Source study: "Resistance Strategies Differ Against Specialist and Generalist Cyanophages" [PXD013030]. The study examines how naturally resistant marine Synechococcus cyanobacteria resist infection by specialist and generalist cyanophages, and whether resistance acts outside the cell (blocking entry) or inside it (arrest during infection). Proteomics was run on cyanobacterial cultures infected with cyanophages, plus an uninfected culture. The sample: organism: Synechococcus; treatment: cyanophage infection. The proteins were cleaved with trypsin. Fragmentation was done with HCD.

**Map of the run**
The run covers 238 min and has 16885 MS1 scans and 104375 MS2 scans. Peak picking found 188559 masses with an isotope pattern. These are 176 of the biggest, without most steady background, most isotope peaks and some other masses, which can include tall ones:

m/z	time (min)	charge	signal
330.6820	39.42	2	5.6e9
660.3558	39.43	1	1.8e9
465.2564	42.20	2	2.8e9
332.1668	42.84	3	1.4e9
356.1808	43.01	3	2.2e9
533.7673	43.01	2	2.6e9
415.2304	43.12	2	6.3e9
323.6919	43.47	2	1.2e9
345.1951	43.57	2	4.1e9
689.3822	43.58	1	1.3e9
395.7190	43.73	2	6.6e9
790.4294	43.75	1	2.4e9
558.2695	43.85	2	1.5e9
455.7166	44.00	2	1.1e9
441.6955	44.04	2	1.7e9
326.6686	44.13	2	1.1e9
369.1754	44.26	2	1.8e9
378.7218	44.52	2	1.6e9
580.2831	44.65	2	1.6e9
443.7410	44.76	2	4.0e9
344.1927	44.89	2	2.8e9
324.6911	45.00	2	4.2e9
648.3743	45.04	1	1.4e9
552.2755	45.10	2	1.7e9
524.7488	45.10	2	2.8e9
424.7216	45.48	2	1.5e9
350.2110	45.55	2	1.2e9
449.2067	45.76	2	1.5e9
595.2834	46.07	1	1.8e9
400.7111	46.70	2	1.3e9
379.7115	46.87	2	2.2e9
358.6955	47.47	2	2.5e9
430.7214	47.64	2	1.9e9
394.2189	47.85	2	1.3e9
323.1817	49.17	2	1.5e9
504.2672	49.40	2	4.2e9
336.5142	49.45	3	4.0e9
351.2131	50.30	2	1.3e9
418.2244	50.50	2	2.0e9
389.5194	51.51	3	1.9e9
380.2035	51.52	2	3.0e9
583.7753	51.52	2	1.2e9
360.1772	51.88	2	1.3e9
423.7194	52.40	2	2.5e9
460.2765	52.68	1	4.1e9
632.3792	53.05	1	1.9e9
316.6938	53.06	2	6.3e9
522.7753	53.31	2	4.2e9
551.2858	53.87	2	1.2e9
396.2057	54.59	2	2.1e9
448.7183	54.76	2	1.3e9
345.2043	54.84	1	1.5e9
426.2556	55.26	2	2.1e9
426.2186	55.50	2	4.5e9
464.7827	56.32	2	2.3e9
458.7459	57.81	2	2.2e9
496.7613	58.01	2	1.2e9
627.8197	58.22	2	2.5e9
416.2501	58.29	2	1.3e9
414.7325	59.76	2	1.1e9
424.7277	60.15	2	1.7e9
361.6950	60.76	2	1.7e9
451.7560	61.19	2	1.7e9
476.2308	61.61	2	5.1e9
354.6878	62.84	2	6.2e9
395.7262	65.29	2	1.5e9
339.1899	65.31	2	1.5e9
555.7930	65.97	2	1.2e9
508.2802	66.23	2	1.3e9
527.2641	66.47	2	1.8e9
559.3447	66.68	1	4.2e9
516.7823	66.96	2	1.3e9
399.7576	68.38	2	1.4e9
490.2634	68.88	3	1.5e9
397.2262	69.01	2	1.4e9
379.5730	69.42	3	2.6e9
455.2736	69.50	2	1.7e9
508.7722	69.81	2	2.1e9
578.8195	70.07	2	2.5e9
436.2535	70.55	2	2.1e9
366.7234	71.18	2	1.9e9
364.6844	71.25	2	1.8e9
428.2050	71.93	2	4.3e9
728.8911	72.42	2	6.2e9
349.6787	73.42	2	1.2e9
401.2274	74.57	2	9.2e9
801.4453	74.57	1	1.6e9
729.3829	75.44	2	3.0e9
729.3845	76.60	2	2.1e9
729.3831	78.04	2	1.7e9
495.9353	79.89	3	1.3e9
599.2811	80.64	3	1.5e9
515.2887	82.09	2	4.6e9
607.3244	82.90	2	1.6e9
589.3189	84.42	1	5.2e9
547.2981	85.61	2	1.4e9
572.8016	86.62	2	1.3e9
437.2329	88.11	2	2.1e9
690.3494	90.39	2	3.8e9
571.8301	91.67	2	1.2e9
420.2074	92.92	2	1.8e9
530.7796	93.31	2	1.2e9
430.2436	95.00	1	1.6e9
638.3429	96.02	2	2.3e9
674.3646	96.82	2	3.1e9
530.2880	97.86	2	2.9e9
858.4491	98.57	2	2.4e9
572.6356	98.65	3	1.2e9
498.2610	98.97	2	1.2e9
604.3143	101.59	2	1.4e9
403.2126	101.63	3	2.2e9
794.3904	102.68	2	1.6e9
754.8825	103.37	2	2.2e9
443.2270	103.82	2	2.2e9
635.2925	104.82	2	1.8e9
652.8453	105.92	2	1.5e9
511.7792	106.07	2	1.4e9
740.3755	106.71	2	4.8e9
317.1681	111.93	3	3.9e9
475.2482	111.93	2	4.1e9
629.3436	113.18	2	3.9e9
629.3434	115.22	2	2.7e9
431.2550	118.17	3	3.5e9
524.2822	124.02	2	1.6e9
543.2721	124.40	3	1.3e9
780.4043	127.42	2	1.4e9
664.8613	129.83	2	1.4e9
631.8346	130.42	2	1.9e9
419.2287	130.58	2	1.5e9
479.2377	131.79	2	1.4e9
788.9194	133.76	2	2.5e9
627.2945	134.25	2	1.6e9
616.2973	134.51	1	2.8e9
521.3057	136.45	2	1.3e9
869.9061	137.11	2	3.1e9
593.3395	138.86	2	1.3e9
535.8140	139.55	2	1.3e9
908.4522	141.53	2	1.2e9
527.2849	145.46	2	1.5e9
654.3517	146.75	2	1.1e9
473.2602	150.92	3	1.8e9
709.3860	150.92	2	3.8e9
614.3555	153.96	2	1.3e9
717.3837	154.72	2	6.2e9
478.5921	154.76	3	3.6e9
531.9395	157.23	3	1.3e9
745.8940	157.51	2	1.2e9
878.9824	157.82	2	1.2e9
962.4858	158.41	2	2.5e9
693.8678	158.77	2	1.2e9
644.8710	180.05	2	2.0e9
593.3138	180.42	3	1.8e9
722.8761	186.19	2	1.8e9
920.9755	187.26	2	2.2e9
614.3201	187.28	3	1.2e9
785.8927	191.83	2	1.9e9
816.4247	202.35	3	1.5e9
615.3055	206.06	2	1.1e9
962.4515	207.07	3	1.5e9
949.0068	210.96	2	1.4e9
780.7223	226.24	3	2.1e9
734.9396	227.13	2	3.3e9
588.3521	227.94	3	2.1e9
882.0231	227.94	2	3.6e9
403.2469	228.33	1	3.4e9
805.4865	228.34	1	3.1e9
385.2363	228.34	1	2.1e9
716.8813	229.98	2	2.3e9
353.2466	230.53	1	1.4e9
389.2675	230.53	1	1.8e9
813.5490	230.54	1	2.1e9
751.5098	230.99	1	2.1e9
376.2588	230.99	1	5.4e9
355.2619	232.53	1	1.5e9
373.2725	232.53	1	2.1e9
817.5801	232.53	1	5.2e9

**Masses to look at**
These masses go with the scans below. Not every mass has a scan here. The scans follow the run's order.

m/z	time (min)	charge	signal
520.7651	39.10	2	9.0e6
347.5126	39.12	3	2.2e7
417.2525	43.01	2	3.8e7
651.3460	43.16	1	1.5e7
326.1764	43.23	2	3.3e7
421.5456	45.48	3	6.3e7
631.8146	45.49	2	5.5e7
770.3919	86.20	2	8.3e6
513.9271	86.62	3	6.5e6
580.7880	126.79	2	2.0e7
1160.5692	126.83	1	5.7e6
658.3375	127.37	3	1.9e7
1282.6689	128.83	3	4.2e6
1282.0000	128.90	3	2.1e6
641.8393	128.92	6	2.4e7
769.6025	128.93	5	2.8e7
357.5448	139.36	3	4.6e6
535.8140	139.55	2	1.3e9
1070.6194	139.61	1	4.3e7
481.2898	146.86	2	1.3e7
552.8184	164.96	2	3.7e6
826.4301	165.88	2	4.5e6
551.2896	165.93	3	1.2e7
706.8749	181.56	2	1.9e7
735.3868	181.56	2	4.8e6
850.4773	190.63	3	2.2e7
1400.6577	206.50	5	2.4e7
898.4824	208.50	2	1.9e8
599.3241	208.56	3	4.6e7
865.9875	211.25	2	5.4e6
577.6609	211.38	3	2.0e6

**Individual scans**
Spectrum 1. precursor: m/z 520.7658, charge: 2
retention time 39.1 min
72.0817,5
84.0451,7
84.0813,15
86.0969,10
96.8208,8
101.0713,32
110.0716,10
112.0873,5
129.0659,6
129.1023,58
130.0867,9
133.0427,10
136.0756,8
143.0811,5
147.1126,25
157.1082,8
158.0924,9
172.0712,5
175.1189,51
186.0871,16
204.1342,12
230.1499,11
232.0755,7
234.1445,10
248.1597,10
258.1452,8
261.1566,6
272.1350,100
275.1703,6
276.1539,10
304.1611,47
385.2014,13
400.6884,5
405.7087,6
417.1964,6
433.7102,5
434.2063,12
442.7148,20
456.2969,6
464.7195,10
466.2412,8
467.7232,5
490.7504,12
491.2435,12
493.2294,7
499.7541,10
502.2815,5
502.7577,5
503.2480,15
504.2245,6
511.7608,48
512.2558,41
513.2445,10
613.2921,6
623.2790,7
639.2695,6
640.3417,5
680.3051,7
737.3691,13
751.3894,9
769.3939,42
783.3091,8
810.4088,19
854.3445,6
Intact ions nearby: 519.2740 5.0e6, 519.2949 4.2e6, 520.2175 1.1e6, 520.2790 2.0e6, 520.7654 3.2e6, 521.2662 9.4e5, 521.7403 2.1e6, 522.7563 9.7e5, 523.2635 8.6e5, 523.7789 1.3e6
Leading candidate: RDPPRDER (99%)
Ions assigned: 272.1350 = b2, 175.1189 = y1, 511.7608 = p-H2O++, 304.1611 = y2, 769.3939 = y6, 512.2558 = p-NH3++, 442.7148 = y7++, 385.2014 = y6++, 737.3691 = b6, 434.2063 = y7-NH3++, 751.3894 = y6-H2O, 158.0924 = y1-NH3, 466.2412 = b4, 157.1082 = y1-H2O, 84.0451 = E-H2O immonium, 112.0873 = R-NH3 immonium, 433.7102 = b7++

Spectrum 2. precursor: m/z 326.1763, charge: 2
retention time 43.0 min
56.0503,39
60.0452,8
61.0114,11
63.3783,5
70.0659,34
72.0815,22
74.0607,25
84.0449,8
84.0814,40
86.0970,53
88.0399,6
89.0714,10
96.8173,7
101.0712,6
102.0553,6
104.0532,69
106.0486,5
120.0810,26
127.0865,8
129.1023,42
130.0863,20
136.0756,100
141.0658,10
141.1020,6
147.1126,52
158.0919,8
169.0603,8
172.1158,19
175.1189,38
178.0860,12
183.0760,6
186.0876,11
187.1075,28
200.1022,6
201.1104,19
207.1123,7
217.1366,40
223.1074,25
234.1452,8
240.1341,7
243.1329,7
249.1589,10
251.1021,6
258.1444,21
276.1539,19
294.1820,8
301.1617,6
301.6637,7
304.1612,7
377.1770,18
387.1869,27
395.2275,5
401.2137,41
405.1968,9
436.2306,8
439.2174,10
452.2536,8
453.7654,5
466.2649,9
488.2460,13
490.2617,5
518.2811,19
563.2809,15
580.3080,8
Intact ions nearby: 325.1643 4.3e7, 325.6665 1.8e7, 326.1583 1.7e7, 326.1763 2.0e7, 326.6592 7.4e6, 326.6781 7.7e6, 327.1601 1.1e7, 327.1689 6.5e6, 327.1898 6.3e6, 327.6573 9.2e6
Leading candidate: AFAASGK (85%)
Ions assigned: 147.1126 = y1, 129.1023 = y1-H2O, 84.0814 = K-NH3 immonium, 187.1075 = y2-NH3, 120.0810 = F immonium, 130.0863 = y1-NH3, 563.2809 = y6-NH3, 580.3080 = y6, 60.0452 = S immonium

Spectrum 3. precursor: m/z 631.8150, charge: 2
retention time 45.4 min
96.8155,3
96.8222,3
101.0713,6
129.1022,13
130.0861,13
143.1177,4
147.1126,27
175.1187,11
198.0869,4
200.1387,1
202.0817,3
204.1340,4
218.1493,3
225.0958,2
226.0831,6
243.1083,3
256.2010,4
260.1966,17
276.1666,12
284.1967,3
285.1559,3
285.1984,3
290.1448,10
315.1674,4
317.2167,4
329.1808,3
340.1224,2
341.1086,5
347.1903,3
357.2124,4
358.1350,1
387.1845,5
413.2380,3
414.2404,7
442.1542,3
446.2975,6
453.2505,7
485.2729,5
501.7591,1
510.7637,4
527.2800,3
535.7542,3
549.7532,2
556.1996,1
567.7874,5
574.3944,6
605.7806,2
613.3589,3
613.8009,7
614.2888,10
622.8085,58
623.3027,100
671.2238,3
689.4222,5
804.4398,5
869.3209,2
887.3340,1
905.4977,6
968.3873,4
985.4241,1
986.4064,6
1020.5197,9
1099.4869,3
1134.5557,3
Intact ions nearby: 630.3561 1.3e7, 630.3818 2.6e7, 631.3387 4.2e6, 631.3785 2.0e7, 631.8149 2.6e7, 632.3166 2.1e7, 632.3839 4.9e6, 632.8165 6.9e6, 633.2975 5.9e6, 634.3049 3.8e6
Leading candidate: QNDTDDKSVIK (99%)
Ions assigned: 623.3027 = p-NH3++, 622.8085 = p-H2O++, 147.1126 = y1, 260.1966 = y2, 129.1022 = y1-H2O, 130.0861 = y1-NH3, 1020.5197 = y9, 453.2505 = y8++, 446.2975 = y4, 986.4064 = b9-NH3, 226.0831 = b2-NH3, 574.3944 = y5, 101.0713 = a1, 905.4977 = y8, 567.7874 = y10++, 689.4222 = y6, 341.1086 = b3-NH3, 804.4398 = y7, 510.7637 = y9++, 671.2238 = b6-H2O, 1099.4869 = b10-NH3, 1134.5557 = y10, 243.1083 = b2, 442.1542 = b4-NH3, 340.1224 = b3-H2O, 225.0958 = b2-H2O, 549.7532 = b10-H2O++, 501.7591 = y9-H2O++, 358.1350 = b3, 985.4241 = b9-H2O, 556.1996 = b5-H2O, 887.3340 = b8-NH3

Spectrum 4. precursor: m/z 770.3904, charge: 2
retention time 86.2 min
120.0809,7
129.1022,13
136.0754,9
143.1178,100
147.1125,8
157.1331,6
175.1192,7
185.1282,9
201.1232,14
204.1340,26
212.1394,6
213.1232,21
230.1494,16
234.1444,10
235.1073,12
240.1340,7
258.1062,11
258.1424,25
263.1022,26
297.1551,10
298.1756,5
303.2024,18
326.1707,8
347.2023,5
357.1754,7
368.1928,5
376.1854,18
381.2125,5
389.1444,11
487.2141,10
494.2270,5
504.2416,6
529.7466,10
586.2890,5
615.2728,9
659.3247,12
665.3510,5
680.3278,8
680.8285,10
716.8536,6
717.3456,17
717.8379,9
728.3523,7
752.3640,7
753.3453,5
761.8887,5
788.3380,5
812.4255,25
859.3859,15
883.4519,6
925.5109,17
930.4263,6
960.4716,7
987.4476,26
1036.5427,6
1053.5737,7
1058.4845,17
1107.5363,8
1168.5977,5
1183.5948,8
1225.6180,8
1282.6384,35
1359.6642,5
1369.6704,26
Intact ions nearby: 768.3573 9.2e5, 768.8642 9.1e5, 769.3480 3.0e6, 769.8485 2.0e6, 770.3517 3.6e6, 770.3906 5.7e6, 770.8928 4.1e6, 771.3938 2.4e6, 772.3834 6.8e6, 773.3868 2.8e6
Leading candidate: DAAVSGGVFAPQQHR (90%)
Ions assigned: 258.1062 = b3, 1183.5948 = y11, 175.1192 = y1, 357.1754 = b4, 120.0809 = F immonium, 883.4519 = y7, 665.3510 = y5

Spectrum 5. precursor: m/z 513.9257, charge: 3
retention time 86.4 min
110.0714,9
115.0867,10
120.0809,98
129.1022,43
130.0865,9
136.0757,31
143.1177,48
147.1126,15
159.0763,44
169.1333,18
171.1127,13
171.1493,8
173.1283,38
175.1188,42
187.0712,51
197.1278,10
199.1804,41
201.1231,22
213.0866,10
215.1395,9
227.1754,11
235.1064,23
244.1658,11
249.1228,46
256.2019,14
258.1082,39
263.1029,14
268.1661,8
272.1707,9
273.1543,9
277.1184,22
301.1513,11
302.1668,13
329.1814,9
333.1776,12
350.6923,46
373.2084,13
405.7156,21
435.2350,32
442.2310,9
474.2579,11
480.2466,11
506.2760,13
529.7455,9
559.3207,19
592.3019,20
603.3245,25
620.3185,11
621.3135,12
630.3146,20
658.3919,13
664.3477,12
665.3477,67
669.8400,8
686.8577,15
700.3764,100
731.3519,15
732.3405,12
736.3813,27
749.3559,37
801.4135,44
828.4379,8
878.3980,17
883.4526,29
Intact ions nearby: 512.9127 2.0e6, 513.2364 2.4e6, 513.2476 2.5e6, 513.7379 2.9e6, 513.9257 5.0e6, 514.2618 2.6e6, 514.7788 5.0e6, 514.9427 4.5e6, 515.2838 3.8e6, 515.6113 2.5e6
Same neutral mass as scan 4, in a different charge state and at about the same time. Recurring here: scan 4's b3, y1, y5 and y7.
Leading candidate: DAAVSGGVFAPQQHR (99%)
Ions assigned: 120.0809 = F immonium, 665.3477 = y5, 187.0712 = b2, 159.0763 = a2, 175.1188 = y1, 258.1082 = b3, 883.4526 = y7, 736.3813 = y6, 592.3019 = y11++, 333.1776 = y5++, 301.1513 = int. VSGG, 442.2310 = y7++, 110.0714 = H immonium
Likely also present: SLQPPAPYR (2+, m/z 514.78): 201.1231 = b2, 329.1814 = b3, 435.2350 = y3, 603.3245 = y5, 700.3764 = y6, 828.4379 = y7

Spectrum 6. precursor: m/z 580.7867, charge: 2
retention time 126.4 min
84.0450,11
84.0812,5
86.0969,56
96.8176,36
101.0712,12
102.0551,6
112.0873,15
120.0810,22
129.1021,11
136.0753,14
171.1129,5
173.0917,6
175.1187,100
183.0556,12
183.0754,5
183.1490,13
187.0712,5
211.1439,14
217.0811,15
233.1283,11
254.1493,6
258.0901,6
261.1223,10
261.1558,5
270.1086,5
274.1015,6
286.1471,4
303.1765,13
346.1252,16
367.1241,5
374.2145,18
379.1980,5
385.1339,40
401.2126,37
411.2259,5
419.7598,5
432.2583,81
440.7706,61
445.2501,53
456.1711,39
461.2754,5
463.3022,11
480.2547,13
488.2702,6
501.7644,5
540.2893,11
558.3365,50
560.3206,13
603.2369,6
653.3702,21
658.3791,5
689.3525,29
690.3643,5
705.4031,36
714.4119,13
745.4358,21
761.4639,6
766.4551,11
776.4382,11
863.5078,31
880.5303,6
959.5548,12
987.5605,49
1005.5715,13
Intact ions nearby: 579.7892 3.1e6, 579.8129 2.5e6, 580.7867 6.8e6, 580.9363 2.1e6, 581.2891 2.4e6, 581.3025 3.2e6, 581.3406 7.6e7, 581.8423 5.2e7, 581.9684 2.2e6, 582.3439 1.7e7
Leading candidate: [Gln->pyro-Glu]-QASDAFLAAQR (99%)
Ions assigned: 175.1187 = y1, 86.0969 = L/I immonium, 445.2501 = y4, 558.3365 = y5, 385.1339 = b4, 456.1711 = b5, 705.4031 = y6, 120.0810 = F immonium, 374.2145 = y3, 112.0873 = R-NH3 immonium, 303.1765 = y2, 101.0712 = Q immonium, 84.0450 = a1, 776.4382 = y7, 274.1015 = int. ASD, 603.2369 = b6, 367.1241 = b4-H2O, 183.0754 = b2, 187.0712 = int. DA, 270.1086 = b3, 286.1471 = y2-NH3

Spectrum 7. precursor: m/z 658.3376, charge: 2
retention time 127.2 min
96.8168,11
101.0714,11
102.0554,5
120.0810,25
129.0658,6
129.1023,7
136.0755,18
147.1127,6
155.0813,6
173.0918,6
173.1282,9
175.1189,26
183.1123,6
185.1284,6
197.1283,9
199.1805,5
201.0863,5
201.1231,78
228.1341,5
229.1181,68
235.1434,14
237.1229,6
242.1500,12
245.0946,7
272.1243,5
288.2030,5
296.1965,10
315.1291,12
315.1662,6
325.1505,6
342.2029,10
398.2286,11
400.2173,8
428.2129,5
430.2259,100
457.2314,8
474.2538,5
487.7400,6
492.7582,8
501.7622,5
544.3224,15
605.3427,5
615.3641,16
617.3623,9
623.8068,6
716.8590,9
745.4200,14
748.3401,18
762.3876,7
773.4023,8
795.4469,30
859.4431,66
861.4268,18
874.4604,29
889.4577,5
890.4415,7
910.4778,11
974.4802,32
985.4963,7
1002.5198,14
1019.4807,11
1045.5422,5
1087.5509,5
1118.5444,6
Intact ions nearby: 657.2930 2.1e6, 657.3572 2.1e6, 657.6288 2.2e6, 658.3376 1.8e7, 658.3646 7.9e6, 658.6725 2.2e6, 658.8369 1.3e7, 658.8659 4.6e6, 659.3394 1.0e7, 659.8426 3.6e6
Leading candidate: DLLDPM[Oxidation]AGALQR (99%)
Ions assigned: 430.2259 = y8++, 201.1231 = a2, 229.1181 = b2, 859.4431 = y8, 974.4802 = y9, 795.4469 = y8-CH4SO, 175.1189 = y1, 615.3641 = y6, 544.3224 = y5, 242.1500 = int. LQ, 101.0714 = Q immonium, 398.2286 = y8-CH4SO++, 910.4778 = y9-CH4SO, 342.2029 = b3, 457.2314 = b4, 245.0946 = int. PM[Oxidation], 762.3876 = y7, 185.1284 = int. AL, 487.7400 = y9++, 1087.5509 = y10
Likely also present: AGADIISVQVEAC[Carbamidomethyl]PHLHR (3+, m/z 658.34): 129.0658 = b2, 315.1291 = b4, 428.2129 = b5, 890.4415 = y7, 1019.4807 = y8

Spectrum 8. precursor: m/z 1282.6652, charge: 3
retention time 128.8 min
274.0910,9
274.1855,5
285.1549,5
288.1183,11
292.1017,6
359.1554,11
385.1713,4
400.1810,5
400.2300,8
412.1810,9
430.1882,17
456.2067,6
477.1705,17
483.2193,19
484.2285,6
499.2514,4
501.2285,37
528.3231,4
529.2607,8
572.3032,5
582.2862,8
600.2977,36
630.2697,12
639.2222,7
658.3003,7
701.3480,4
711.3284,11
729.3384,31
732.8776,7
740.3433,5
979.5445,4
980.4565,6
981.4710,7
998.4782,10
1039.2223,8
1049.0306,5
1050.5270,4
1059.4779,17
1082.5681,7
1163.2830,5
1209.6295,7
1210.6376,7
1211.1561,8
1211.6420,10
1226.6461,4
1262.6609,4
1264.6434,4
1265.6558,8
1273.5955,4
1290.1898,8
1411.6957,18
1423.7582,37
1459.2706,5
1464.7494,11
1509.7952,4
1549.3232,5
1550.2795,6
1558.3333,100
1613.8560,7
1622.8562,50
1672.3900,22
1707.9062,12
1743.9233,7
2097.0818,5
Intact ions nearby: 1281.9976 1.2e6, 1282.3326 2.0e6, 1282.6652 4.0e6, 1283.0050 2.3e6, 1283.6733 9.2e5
Leading candidate: TDAAAAVEPTAPAVSAPVKPTVSFTPASPSSSSHVKPQR picked at isotope +2 (90%)
Ions assigned: 1558.3333 = y31++, 1622.8562 = y32++, 501.2285 = b6, 1423.7582 = y28++, 600.2977 = b7, 729.3384 = b8, 1672.3900 = y33++, 483.2193 = b6-H2O, 430.1882 = b5, 1707.9062 = y34++, 288.1183 = b3, 359.1554 = b4, 1464.7494 = y14, 711.3284 = b8-H2O, 1211.6420 = y11 2nd isotope, 998.4782 = b11, 412.1810 = b5-H2O, 400.2300 = y3, 582.2862 = b7-H2O, 1265.6558 = b14, 1211.1561 = y23++, 1290.1898 = y25++, 1210.6376 = y11 isotope, 732.8776 = y14++, 1613.8560 = y32-H2O++, 1209.6295 = y11, 980.4565 = b11-H2O, 2097.0818 = y20, 285.1549 = int. AAAA, 1459.2706 = y29++, 572.3032 = a7, 1049.0306 = y20++, 1549.3232 = y31-H2O++, 528.3231 = y4, 1509.7952 = y30++, 701.3480 = a8

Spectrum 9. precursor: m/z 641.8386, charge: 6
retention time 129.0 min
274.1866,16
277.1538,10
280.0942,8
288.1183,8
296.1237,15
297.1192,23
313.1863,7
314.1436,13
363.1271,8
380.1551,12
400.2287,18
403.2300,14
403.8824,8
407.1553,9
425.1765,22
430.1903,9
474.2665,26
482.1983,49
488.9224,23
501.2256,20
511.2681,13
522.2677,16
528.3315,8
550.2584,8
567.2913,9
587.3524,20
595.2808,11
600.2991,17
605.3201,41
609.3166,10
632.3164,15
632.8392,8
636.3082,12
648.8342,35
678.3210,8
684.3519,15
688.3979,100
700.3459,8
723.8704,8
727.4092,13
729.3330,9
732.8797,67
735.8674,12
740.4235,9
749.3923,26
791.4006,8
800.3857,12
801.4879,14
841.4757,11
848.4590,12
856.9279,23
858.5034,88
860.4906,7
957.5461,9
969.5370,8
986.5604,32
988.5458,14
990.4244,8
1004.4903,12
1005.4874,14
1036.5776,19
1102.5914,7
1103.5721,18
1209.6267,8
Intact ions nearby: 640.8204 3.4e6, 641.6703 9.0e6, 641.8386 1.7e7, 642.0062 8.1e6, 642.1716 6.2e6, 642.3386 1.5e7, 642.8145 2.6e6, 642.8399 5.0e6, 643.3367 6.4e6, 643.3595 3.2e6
Leading candidate: TDAAAAVEPTAPAVSAPVKPTVSFTPASPSSSSHVKPQR picked at isotope +2 (90%)
Ions assigned: 732.8797 = y14++, 605.3201 = y11++, 648.8342 = y12++, 488.9224 = y14+++, 856.9279 = y16++, 501.2256 = b6, 400.2287 = y3, 600.2991 = b7, 684.3519 = y13++, 729.3330 = b8, 430.1903 = b5, 288.1183 = b3, 723.8704 = y14-H2O++, 528.3315 = y4, 1209.6267 = y11, 403.8824 = y11+++, 313.1863 = int. AAAV

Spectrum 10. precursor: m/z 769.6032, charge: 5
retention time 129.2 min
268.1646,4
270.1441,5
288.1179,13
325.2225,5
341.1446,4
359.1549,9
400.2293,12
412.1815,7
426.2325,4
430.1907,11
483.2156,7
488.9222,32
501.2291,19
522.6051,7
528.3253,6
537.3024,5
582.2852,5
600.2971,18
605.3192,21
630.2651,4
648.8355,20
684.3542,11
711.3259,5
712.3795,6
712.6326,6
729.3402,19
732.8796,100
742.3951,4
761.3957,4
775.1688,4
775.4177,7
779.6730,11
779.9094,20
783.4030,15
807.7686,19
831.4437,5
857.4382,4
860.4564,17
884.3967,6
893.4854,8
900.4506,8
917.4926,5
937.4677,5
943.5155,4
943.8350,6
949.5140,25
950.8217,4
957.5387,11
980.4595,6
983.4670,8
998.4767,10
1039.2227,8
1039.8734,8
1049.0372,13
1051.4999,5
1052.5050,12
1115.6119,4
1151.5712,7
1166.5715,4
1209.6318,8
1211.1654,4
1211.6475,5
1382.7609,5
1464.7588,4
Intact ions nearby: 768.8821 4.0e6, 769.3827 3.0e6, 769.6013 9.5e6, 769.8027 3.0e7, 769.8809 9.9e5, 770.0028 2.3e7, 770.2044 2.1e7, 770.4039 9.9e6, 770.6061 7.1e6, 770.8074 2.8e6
Leading candidate: TDAAAAVEPTAPAVSAPVKPTVSFTPASPSSSSHVKPQR (99%)
Ions assigned: 732.8796 = y14++, 488.9222 = y14+++, 949.5140 = y28+++, 605.3192 = y11++, 648.8355 = y12++, 501.2291 = b6, 807.7686 = y23+++, 729.3402 = b8, 600.2971 = b7, 860.4564 = y25+++, 783.4030 = y15++, 1049.0372 = y20++, 288.1179 = b3, 400.2293 = y3, 430.1907 = b5, 684.3542 = y13++, 998.4767 = b11, 359.1549 = b4, 1039.2227 = y31+++, 1209.6318 = y11, 893.4854 = y26+++, 900.4506 = y17++, 483.2156 = b6-H2O, 412.1815 = b5-H2O, 775.4177 = y22+++, 522.6051 = y15+++, 528.3253 = y4, 980.4595 = b11-H2O, 831.4437 = y24+++, 270.1441 = int. PTA, 711.3259 = b8-H2O, 537.3024 = int. PTAPAV, 582.2852 = b7-H2O, 325.2225 = int. PVK, 268.1646 = int. PAV, 426.2325 = int. PAVSA, 1166.5715 = b13, 742.3951 = y21+++, 1464.7588 = y14, 341.1446 = b4-H2O

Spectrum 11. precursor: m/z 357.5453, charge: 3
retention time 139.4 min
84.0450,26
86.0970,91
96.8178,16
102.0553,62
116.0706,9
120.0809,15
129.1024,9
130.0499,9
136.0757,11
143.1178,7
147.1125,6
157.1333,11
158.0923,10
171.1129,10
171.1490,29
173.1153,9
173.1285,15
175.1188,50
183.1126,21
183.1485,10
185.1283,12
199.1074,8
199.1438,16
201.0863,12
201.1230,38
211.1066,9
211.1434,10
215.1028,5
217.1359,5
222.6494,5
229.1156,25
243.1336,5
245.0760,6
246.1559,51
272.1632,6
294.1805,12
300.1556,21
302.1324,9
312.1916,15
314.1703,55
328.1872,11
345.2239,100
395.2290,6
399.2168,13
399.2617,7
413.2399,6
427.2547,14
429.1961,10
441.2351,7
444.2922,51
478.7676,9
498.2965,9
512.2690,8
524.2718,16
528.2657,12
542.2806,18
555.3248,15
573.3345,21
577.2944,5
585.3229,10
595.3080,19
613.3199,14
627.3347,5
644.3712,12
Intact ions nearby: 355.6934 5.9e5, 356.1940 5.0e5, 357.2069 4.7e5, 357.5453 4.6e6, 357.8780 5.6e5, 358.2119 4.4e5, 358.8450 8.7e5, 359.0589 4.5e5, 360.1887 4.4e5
Leading candidate: VVDLAEVVAR (99%)
Ions assigned: 345.2239 = y3, 86.0970 = L/I immonium, 102.0553 = E immonium, 314.1703 = b3, 246.1559 = y2, 444.2922 = y4, 175.1188 = y1, 201.1230 = int. DL-CO, 171.1490 = a2, 84.0450 = E-H2O immonium, 229.1156 = int. DL, 573.3345 = y5, 300.1556 = int. DLA, 199.1438 = b2, 555.3248 = y5-H2O, 427.2547 = b4, 185.1283 = int. LA, 644.3712 = y6, 201.0863 = int. AE, 157.1333 = int. LA-CO, 328.1872 = int. VDL, 171.1129 = int. VA, 158.0923 = y1-NH3, 429.1961 = int. DLAE, 498.2965 = b5, 173.1153 = y3++, 399.2617 = a4, 143.1178 = int. VA-CO, 413.2399 = int. LAEV, 222.6494 = y4++, 215.1028 = int. VD, 627.3347 = b6

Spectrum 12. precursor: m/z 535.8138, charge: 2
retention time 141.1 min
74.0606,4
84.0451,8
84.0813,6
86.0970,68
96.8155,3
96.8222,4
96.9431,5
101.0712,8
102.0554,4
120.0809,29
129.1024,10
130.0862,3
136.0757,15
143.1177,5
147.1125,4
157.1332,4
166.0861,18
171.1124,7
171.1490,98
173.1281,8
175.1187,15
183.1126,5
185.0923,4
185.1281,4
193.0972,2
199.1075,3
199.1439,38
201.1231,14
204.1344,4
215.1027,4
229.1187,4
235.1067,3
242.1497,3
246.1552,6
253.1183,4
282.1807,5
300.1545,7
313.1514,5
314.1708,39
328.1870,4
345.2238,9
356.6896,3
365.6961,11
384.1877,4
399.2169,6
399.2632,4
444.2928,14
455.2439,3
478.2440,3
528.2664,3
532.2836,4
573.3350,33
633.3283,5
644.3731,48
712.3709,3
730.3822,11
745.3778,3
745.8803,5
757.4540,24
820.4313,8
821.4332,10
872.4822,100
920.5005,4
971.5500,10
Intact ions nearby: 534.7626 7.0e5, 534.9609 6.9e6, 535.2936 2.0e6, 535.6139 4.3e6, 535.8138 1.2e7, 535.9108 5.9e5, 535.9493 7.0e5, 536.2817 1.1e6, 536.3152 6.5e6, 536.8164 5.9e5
Same neutral mass as scan 11, at another charge, but 2 min later. The peaks in common include scan 11's b2, b3, y1, y2, y3, y4, y5 and y6.
Leading candidate: VVDLAEVVAR (99%)
Ions assigned: 872.4822 = y8, 171.1490 = a2, 86.0970 = L/I immonium, 644.3731 = y6, 314.1708 = b3, 199.1439 = b2, 573.3350 = y5, 757.4540 = y7, 175.1187 = y1, 444.2928 = y4, 201.1231 = int. DL-CO, 971.5500 = y9, 345.2238 = y3, 84.0451 = E-H2O immonium, 171.1124 = int. VA, 300.1545 = int. DLA, 246.1552 = y2, 143.1177 = int. VA-CO, 102.0554 = E immonium, 328.1870 = int. VDL, 229.1187 = int. DL, 185.1281 = int. LA, 215.1027 = int. VD, 157.1332 = int. LA-CO

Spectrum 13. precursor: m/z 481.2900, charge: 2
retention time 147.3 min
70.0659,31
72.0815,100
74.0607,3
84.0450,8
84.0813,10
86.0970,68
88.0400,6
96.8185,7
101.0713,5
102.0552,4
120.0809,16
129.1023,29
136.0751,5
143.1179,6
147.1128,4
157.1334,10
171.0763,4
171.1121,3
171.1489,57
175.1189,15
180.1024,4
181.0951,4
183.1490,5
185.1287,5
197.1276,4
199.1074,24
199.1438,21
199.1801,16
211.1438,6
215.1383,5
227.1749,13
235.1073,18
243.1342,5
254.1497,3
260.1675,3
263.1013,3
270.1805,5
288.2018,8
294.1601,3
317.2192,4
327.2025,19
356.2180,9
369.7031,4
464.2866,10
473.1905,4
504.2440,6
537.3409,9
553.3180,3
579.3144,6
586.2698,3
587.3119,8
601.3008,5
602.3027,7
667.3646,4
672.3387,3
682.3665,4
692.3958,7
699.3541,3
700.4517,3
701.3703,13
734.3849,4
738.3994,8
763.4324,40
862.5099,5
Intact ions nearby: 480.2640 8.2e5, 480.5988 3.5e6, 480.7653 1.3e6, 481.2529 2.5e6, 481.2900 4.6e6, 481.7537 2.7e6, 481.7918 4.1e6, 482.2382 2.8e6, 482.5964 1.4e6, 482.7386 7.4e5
Leading candidate: VVAIDFGIK (99%)
Ions assigned: 72.0815 = V immonium, 86.0970 = L/I immonium, 171.1489 = a2, 763.4324 = y7, 129.1023 = y1-H2O, 199.1438 = b2, 235.1073 = int. DF-CO, 120.0809 = F immonium, 84.0813 = K-NH3 immonium, 157.1334 = int. AI-CO, 464.2866 = y4, 692.3958 = y6, 143.1179 = int. VA-CO, 88.0400 = D immonium, 579.3144 = y5, 862.5099 = y8, 270.1805 = b3, 185.1287 = int. AI, 317.2192 = y3, 147.1128 = y1, 263.1013 = int. DF, 171.1121 = int. VA

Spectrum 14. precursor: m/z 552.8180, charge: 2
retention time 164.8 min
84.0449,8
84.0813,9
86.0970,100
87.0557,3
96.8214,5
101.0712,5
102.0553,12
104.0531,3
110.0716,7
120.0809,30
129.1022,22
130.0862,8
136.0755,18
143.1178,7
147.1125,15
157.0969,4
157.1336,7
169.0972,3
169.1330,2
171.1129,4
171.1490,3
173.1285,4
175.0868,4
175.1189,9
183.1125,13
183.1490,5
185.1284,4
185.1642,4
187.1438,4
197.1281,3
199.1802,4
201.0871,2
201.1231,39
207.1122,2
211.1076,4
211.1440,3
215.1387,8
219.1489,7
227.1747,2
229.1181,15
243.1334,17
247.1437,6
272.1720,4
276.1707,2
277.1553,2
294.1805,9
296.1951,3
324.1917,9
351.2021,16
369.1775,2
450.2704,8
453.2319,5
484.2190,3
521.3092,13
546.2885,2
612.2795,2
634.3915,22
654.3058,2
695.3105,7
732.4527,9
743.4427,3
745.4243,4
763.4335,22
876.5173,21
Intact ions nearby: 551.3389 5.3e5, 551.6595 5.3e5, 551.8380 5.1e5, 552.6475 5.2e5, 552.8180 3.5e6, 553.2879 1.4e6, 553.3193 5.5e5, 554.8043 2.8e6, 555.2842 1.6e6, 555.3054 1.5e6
Leading candidate: EVLELAVGFK (99%)
Ions assigned: 86.0970 = L/I immonium, 201.1231 = a2, 120.0809 = F immonium, 634.3915 = y6, 129.1022 = y1-H2O, 763.4335 = y7, 876.5173 = y8, 243.1334 = int. LE, 351.2021 = y3, 147.1125 = y1, 229.1181 = b2, 521.3092 = y5, 102.0553 = a1, 84.0813 = K-NH3 immonium, 294.1805 = y2, 324.1917 = b3-H2O, 450.2704 = y4, 130.0862 = y1-NH3, 215.1387 = int. LE-CO, 84.0449 = E-H2O immonium, 157.1336 = int. LA-CO, 143.1178 = int. AV-CO, 453.2319 = b4-H2O, 211.1076 = b2-H2O, 185.1284 = int. LA, 171.1129 = int. AV, 745.4243 = y7-H2O, 157.0969 = int. VG, 277.1553 = y2-NH3, 276.1707 = y2-H2O

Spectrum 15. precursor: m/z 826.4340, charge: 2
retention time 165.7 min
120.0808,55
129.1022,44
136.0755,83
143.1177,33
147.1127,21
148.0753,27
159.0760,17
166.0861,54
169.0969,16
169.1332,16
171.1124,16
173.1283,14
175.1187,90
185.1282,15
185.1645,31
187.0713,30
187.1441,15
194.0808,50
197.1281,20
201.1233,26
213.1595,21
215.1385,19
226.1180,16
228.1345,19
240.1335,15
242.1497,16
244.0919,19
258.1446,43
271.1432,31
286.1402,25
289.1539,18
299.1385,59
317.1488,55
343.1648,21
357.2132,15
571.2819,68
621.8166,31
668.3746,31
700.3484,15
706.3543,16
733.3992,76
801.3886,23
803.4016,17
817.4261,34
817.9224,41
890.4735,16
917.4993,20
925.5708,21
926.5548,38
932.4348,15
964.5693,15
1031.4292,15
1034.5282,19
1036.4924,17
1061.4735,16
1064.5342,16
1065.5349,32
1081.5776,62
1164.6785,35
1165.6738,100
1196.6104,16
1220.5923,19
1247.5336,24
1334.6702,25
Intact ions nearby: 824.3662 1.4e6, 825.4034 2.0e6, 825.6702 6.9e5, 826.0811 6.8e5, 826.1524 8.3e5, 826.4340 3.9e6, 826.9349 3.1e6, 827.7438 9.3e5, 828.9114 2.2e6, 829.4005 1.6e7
Leading candidate: ADRLDFQQLSFGVR (90%)
Ions assigned: 175.1187 = y1, 733.3992 = y12++, 571.2819 = b5, 1081.5776 = y9, 120.0808 = F immonium, 817.9224 = p-NH3++, 817.4261 = p-H2O++, 187.0713 = b2, 159.0760 = a2, 1196.6104 = y10

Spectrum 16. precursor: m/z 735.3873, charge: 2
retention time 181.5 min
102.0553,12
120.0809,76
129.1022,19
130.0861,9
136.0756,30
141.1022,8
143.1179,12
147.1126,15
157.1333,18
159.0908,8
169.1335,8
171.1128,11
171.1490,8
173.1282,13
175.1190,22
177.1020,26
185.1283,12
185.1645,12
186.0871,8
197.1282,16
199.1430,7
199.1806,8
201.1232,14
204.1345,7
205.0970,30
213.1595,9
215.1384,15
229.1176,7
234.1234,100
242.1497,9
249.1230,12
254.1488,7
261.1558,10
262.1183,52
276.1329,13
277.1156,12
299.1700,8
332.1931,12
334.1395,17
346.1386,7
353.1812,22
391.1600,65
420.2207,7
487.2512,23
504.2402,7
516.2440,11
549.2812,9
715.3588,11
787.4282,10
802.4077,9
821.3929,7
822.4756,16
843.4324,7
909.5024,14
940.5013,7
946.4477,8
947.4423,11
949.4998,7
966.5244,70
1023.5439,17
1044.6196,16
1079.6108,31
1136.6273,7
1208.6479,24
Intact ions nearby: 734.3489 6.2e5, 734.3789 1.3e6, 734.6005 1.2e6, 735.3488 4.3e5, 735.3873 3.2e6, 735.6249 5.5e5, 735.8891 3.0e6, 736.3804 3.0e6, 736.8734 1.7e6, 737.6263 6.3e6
Leading candidate: [Carbamidomethyl]-GFEIGSGFSGTLLK (35%)
Ions assigned: 234.1234 = a2, 120.0809 = F immonium, 966.5244 = y10, 391.1600 = b3, 262.1183 = b2, 1079.6108 = y11, 205.0970 = int. GF, 177.1020 = int. GF-CO, 1208.6479 = y12, 129.1022 = y1-H2O, 822.4756 = y8, 197.1282 = int. TL-H2O, 147.1126 = y1, 215.1384 = int. TL, 909.5024 = y9, 249.1230 = int. FE-CO, 102.0553 = E immonium, 277.1156 = int. FE, 143.1179 = int. IG-CO, 171.1128 = int. IG, 130.0861 = y1-NH3, 949.4998 = y10-NH3, 504.2402 = b4

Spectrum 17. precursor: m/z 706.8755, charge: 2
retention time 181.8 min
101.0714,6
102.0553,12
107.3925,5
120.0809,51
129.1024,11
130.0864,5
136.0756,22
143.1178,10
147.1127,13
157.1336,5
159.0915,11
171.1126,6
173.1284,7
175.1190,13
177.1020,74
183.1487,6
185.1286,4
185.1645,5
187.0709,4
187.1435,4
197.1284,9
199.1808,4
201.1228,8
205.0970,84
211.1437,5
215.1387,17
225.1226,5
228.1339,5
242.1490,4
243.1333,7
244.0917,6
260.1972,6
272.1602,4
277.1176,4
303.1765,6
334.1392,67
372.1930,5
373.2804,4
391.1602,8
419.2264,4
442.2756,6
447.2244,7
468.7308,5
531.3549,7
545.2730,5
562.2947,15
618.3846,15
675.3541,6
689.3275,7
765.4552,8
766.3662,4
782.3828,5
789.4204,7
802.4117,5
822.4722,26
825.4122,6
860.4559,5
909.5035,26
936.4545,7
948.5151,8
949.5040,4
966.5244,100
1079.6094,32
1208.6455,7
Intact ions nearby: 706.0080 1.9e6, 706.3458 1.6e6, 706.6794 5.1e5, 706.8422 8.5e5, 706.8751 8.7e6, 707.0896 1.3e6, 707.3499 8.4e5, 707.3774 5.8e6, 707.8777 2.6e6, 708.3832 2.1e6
Leading candidate: GFEIGSGFSGTLLK (99%)
Ions assigned: 966.5244 = y10, 205.0970 = b2, 177.1020 = a2, 334.1392 = b3, 120.0809 = F immonium, 1079.6094 = y11, 909.5035 = y9, 822.4722 = y8, 215.1387 = int. TL, 618.3846 = y6, 147.1127 = y1, 102.0553 = E immonium, 129.1024 = y1-H2O, 143.1178 = int. IG-CO, 197.1284 = int. TL-H2O, 765.4552 = y7, 948.5151 = y10-H2O, 531.3549 = y5, 447.2244 = b4, 1208.6455 = y12, 243.1333 = int. EI, 171.1126 = int. IG, 260.1972 = y2, 130.0864 = y1-NH3, 225.1226 = int. EI-H2O, 277.1176 = int. FE, 373.2804 = y3, 419.2264 = a4, 949.5040 = y10-NH3, 187.1435 = int. TL-CO, 272.1602 = int. GTL

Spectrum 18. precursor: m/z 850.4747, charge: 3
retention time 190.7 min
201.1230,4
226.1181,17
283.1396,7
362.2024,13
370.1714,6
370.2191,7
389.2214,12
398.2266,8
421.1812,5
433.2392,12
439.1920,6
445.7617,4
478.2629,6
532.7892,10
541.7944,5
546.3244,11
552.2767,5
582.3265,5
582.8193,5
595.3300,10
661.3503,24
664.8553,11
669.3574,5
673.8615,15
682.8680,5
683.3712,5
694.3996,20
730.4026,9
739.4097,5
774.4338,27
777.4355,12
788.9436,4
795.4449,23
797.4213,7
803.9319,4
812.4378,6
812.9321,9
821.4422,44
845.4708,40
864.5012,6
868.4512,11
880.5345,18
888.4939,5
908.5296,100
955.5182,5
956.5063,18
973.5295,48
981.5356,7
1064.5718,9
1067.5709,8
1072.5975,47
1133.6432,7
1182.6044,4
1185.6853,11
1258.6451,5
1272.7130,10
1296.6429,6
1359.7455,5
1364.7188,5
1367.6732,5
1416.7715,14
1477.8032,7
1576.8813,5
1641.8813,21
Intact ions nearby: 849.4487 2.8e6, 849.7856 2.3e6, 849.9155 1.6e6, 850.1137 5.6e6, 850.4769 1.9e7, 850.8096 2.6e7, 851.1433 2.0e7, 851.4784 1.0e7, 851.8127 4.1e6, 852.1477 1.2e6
Leading candidate: VRNPGAVTLPQGSSLVQAIDLAGGTK (99%)
Ions assigned: 908.5296 = b9, 973.5295 = y10, 1072.5975 = y11, 821.4422 = y17++, 845.4708 = y9, 774.4338 = y8, 661.3503 = y7, 795.4449 = b8, 1641.8813 = y17, 694.3996 = b7, 880.5345 = a9, 956.5063 = y10-NH3, 226.1181 = int. PQ, 673.8615 = b14-H2O++, 1416.7715 = y15, 362.2024 = y4, 389.2214 = b8-H2O++, 777.4355 = b8-H2O, 433.2392 = y5, 546.3244 = y6, 1185.6853 = y12, 1272.7130 = y13, 595.3300 = b6, 730.4026 = b15-H2O++, 812.9321 = y17-NH3++, 398.2266 = b8++, 283.1396 = int. PQG, 1133.6432 = b11, 370.2191 = b3, 1477.8032 = b15, 370.1714 = int. PQGS, 812.4378 = y17-H2O++, 478.2629 = y10-H2O++, 1576.8813 = b16, 1359.7455 = y14, 955.5182 = y10-H2O, 683.3712 = b14++ isotope, 682.8680 = b14++, 739.4097 = b15++, 1364.7188 = b14, 888.4939 = b18++, 445.7617 = b9-H2O++, 788.9436 = b16++, 201.1230 = int. VT

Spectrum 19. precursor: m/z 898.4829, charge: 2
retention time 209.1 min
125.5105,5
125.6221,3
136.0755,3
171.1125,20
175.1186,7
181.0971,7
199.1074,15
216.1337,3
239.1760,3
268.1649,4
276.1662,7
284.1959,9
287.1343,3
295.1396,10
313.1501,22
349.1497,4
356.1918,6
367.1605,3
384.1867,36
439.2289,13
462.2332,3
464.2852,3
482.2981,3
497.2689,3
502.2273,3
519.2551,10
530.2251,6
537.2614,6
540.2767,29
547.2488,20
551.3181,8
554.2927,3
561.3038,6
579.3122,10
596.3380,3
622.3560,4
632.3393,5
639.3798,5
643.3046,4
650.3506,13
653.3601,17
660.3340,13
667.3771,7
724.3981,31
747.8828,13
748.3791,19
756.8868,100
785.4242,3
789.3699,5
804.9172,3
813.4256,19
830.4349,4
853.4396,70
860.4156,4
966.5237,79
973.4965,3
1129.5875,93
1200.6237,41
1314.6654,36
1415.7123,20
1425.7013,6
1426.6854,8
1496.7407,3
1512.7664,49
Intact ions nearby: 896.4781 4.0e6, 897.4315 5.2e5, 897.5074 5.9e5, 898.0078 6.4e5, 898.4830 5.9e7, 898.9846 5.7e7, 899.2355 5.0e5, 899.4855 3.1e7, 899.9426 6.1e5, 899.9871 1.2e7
Leading candidate: LGLPTNAYIEALTYTR (99%)
Ions assigned: 756.8868 = y13++, 1129.5875 = y9, 966.5237 = y8, 853.4396 = y7, 1512.7664 = y13, 1200.6237 = y10, 1314.6654 = y11, 384.1867 = int. PTNA, 724.3981 = y6, 540.2767 = y4, 313.1501 = int. PTN, 1415.7123 = y12, 547.2488 = int. PTNAY, 171.1125 = b2, 813.4256 = y14++, 748.3791 = y13-NH3++, 653.3601 = y5, 199.1074 = int. PT, 747.8828 = y13-H2O++, 439.2289 = y3, 660.3340 = int. PTNAYI, 650.3506 = b7-NH3, 579.3122 = b6-NH3, 295.1396 = int. PTN-H2O, 284.1959 = b3, 276.1662 = y2, 175.1186 = y1, 667.3771 = b7, 181.0971 = int. PT-H2O, 639.3798 = a7, 830.4349 = b8, 268.1649 = int. GLP, 349.1497 = int. NAY, 596.3380 = b6, 464.2852 = b5-H2O, 136.0755 = Y immonium, 804.9172 = y14-NH3++, 462.2332 = int. NAYI, 482.2981 = b5, 287.1343 = int. TNA

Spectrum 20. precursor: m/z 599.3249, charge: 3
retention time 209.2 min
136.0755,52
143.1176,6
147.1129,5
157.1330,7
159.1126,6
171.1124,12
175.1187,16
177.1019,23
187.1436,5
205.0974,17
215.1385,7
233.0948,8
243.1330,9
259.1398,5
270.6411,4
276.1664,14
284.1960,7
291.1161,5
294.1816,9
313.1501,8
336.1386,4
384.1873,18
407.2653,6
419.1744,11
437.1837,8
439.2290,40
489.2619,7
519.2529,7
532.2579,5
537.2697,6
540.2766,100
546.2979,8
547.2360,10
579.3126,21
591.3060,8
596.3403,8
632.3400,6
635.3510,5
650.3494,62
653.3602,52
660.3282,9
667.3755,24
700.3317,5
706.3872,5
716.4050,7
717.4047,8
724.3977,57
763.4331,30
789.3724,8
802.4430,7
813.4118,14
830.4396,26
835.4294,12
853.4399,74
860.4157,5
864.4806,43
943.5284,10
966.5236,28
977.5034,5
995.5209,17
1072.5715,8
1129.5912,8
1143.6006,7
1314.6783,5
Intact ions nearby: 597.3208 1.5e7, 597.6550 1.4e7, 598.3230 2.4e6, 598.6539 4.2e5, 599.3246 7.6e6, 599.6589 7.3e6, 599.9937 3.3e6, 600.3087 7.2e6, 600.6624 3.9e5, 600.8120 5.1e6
Same neutral mass as scan 19, at another charge and at about the same time. The peaks in common include scan 19's y3, y4, y5, y6, y7, y8, y9 and y11.
Leading candidate: LGLPTNAYIEALTYTR (99%)
Ions assigned: 540.2766 = y4, 853.4399 = y7, 650.3494 = b7-NH3, 724.3977 = y6, 136.0755 = Y immonium, 653.3602 = y5, 439.2290 = y3, 966.5236 = y8, 830.4396 = b8, 667.3755 = b7, 579.3126 = b6-NH3, 384.1873 = int. PTNA, 175.1187 = y1, 276.1664 = y2, 813.4118 = b8-NH3, 835.4294 = y7-H2O, 171.1124 = b2, 943.5284 = b9, 243.1330 = int. IE, 313.1501 = int. PTN, 1072.5715 = b10, 1129.5912 = y9, 596.3403 = b6, 284.1960 = b3, 215.1385 = int. LT, 802.4430 = a8, 1143.6006 = b11, 143.1176 = a2, 259.1398 = y2-NH3, 706.3872 = y6-H2O, 1314.6783 = y11, 635.3510 = y5-H2O, 187.1436 = int. LT-CO, 270.6411 = y4++

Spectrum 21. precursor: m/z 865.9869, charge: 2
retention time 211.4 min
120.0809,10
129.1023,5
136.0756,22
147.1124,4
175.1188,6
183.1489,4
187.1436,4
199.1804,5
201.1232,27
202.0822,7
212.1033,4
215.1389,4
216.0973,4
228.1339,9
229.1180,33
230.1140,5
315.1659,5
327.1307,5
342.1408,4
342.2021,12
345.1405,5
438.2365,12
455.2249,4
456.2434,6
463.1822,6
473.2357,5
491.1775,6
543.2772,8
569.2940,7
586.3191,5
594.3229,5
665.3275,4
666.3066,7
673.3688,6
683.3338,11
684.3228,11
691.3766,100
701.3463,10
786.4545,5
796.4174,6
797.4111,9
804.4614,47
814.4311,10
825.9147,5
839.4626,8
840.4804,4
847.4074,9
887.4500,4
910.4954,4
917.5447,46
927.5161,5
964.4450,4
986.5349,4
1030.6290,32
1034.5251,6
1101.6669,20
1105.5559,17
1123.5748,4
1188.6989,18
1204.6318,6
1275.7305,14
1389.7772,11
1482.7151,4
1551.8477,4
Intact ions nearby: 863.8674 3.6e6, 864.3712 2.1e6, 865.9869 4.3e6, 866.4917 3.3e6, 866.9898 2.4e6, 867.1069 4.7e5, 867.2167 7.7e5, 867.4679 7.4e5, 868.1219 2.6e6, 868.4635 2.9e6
Leading candidate: DILNSSAIILPGVGSFK (99%)
Ions assigned: 691.3766 = y7, 804.4614 = y8, 917.5447 = y9, 229.1180 = b2, 1030.6290 = y10, 201.1232 = a2, 1101.6669 = y11, 1188.6989 = y12, 1275.7305 = y13, 342.2021 = b3, 438.2365 = y4, 683.3338 = b7-H2O, 1389.7772 = y14, 684.3228 = b7-NH3, 814.4311 = b8, 701.3463 = b7, 120.0809 = F immonium, 228.1339 = int. LN, 797.4111 = b8-NH3, 543.2772 = b5, 202.0822 = int. NS, 673.3688 = y7-H2O, 796.4174 = b8-H2O, 456.2434 = b4, 927.5161 = b9, 315.1659 = int. LNS, 594.3229 = y6, 129.1023 = y1-H2O, 786.4545 = y8-H2O, 910.4954 = b9-NH3, 147.1124 = y1

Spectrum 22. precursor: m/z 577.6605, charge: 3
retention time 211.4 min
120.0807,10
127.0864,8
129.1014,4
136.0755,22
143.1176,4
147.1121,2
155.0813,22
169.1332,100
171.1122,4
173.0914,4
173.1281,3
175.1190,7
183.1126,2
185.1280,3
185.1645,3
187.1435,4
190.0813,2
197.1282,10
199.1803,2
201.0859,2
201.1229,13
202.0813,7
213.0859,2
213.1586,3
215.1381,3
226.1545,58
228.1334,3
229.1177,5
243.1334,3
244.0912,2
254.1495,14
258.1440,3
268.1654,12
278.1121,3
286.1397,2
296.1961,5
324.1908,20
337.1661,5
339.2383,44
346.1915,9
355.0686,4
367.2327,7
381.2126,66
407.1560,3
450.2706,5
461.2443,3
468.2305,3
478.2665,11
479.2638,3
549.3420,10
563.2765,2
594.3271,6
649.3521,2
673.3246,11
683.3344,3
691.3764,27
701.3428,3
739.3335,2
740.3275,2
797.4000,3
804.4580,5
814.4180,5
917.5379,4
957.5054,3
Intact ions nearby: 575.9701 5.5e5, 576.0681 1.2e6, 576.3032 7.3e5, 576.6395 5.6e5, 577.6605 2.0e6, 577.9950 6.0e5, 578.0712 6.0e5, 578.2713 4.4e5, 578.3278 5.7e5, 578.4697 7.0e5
The same neutral mass as scan 21, in a different charge state and at about the same time. The peaks in common include that scan's b2, b7, b8, y1, y6, y7, y8 and y9.
Leading candidate: DILNSSAIILPGVGSFK (98%)
Ions assigned: 381.2126 = y3, 691.3764 = y7, 324.1908 = b3-H2O, 254.1495 = int. PGV, 201.1229 = a2, 268.1654 = int. LPG, 120.0807 = F immonium, 346.1915 = y7++, 367.2327 = int. LPGV, 594.3271 = y6, 804.4580 = y8, 229.1177 = b2, 450.2706 = y9-H2O++, 814.4180 = b8, 129.1014 = y1-H2O, 917.5379 = y9, 701.3428 = b7, 683.3344 = b7-H2O, 797.4000 = b8-NH3, 147.1121 = y1

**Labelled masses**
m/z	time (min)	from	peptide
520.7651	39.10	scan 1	RDPPRDER
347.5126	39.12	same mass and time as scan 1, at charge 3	RDPPRDER
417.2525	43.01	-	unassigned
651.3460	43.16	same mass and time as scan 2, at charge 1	AFAASGK
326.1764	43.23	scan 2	AFAASGK
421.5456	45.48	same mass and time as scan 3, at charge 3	QNDTDDKSVIK
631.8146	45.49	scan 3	QNDTDDKSVIK
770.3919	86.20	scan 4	DAAVSGGVFAPQQHR
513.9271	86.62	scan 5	DAAVSGGVFAPQQHR
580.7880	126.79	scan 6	[Gln->pyro-Glu]-QASDAFLAAQR
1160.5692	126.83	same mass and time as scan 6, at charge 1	[Gln->pyro-Glu]-QASDAFLAAQR
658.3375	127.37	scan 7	DLLDPM[Oxidation]AGALQR
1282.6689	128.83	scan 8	TDAAAAVEPTAPAVSAPVKPTVSFTPASPSSSSHVKPQR picked at isotope +2
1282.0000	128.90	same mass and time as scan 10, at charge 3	TDAAAAVEPTAPAVSAPVKPTVSFTPASPSSSSHVKPQR
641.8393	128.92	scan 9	TDAAAAVEPTAPAVSAPVKPTVSFTPASPSSSSHVKPQR picked at isotope +2
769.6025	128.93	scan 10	TDAAAAVEPTAPAVSAPVKPTVSFTPASPSSSSHVKPQR
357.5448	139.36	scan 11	VVDLAEVVAR
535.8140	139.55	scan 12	VVDLAEVVAR
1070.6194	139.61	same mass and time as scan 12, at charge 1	VVDLAEVVAR
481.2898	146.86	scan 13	VVAIDFGIK
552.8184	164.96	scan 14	EVLELAVGFK
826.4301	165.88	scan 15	ADRLDFQQLSFGVR
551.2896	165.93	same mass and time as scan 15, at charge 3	ADRLDFQQLSFGVR
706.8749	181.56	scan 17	GFEIGSGFSGTLLK
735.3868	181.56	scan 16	[Carbamidomethyl]-GFEIGSGFSGTLLK (only a guess)
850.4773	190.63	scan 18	VRNPGAVTLPQGSSLVQAIDLAGGTK
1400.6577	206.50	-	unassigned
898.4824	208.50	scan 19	LGLPTNAYIEALTYTR
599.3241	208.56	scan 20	LGLPTNAYIEALTYTR
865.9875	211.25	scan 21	DILNSSAIILPGVGSFK
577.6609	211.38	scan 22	DILNSSAIILPGVGSFK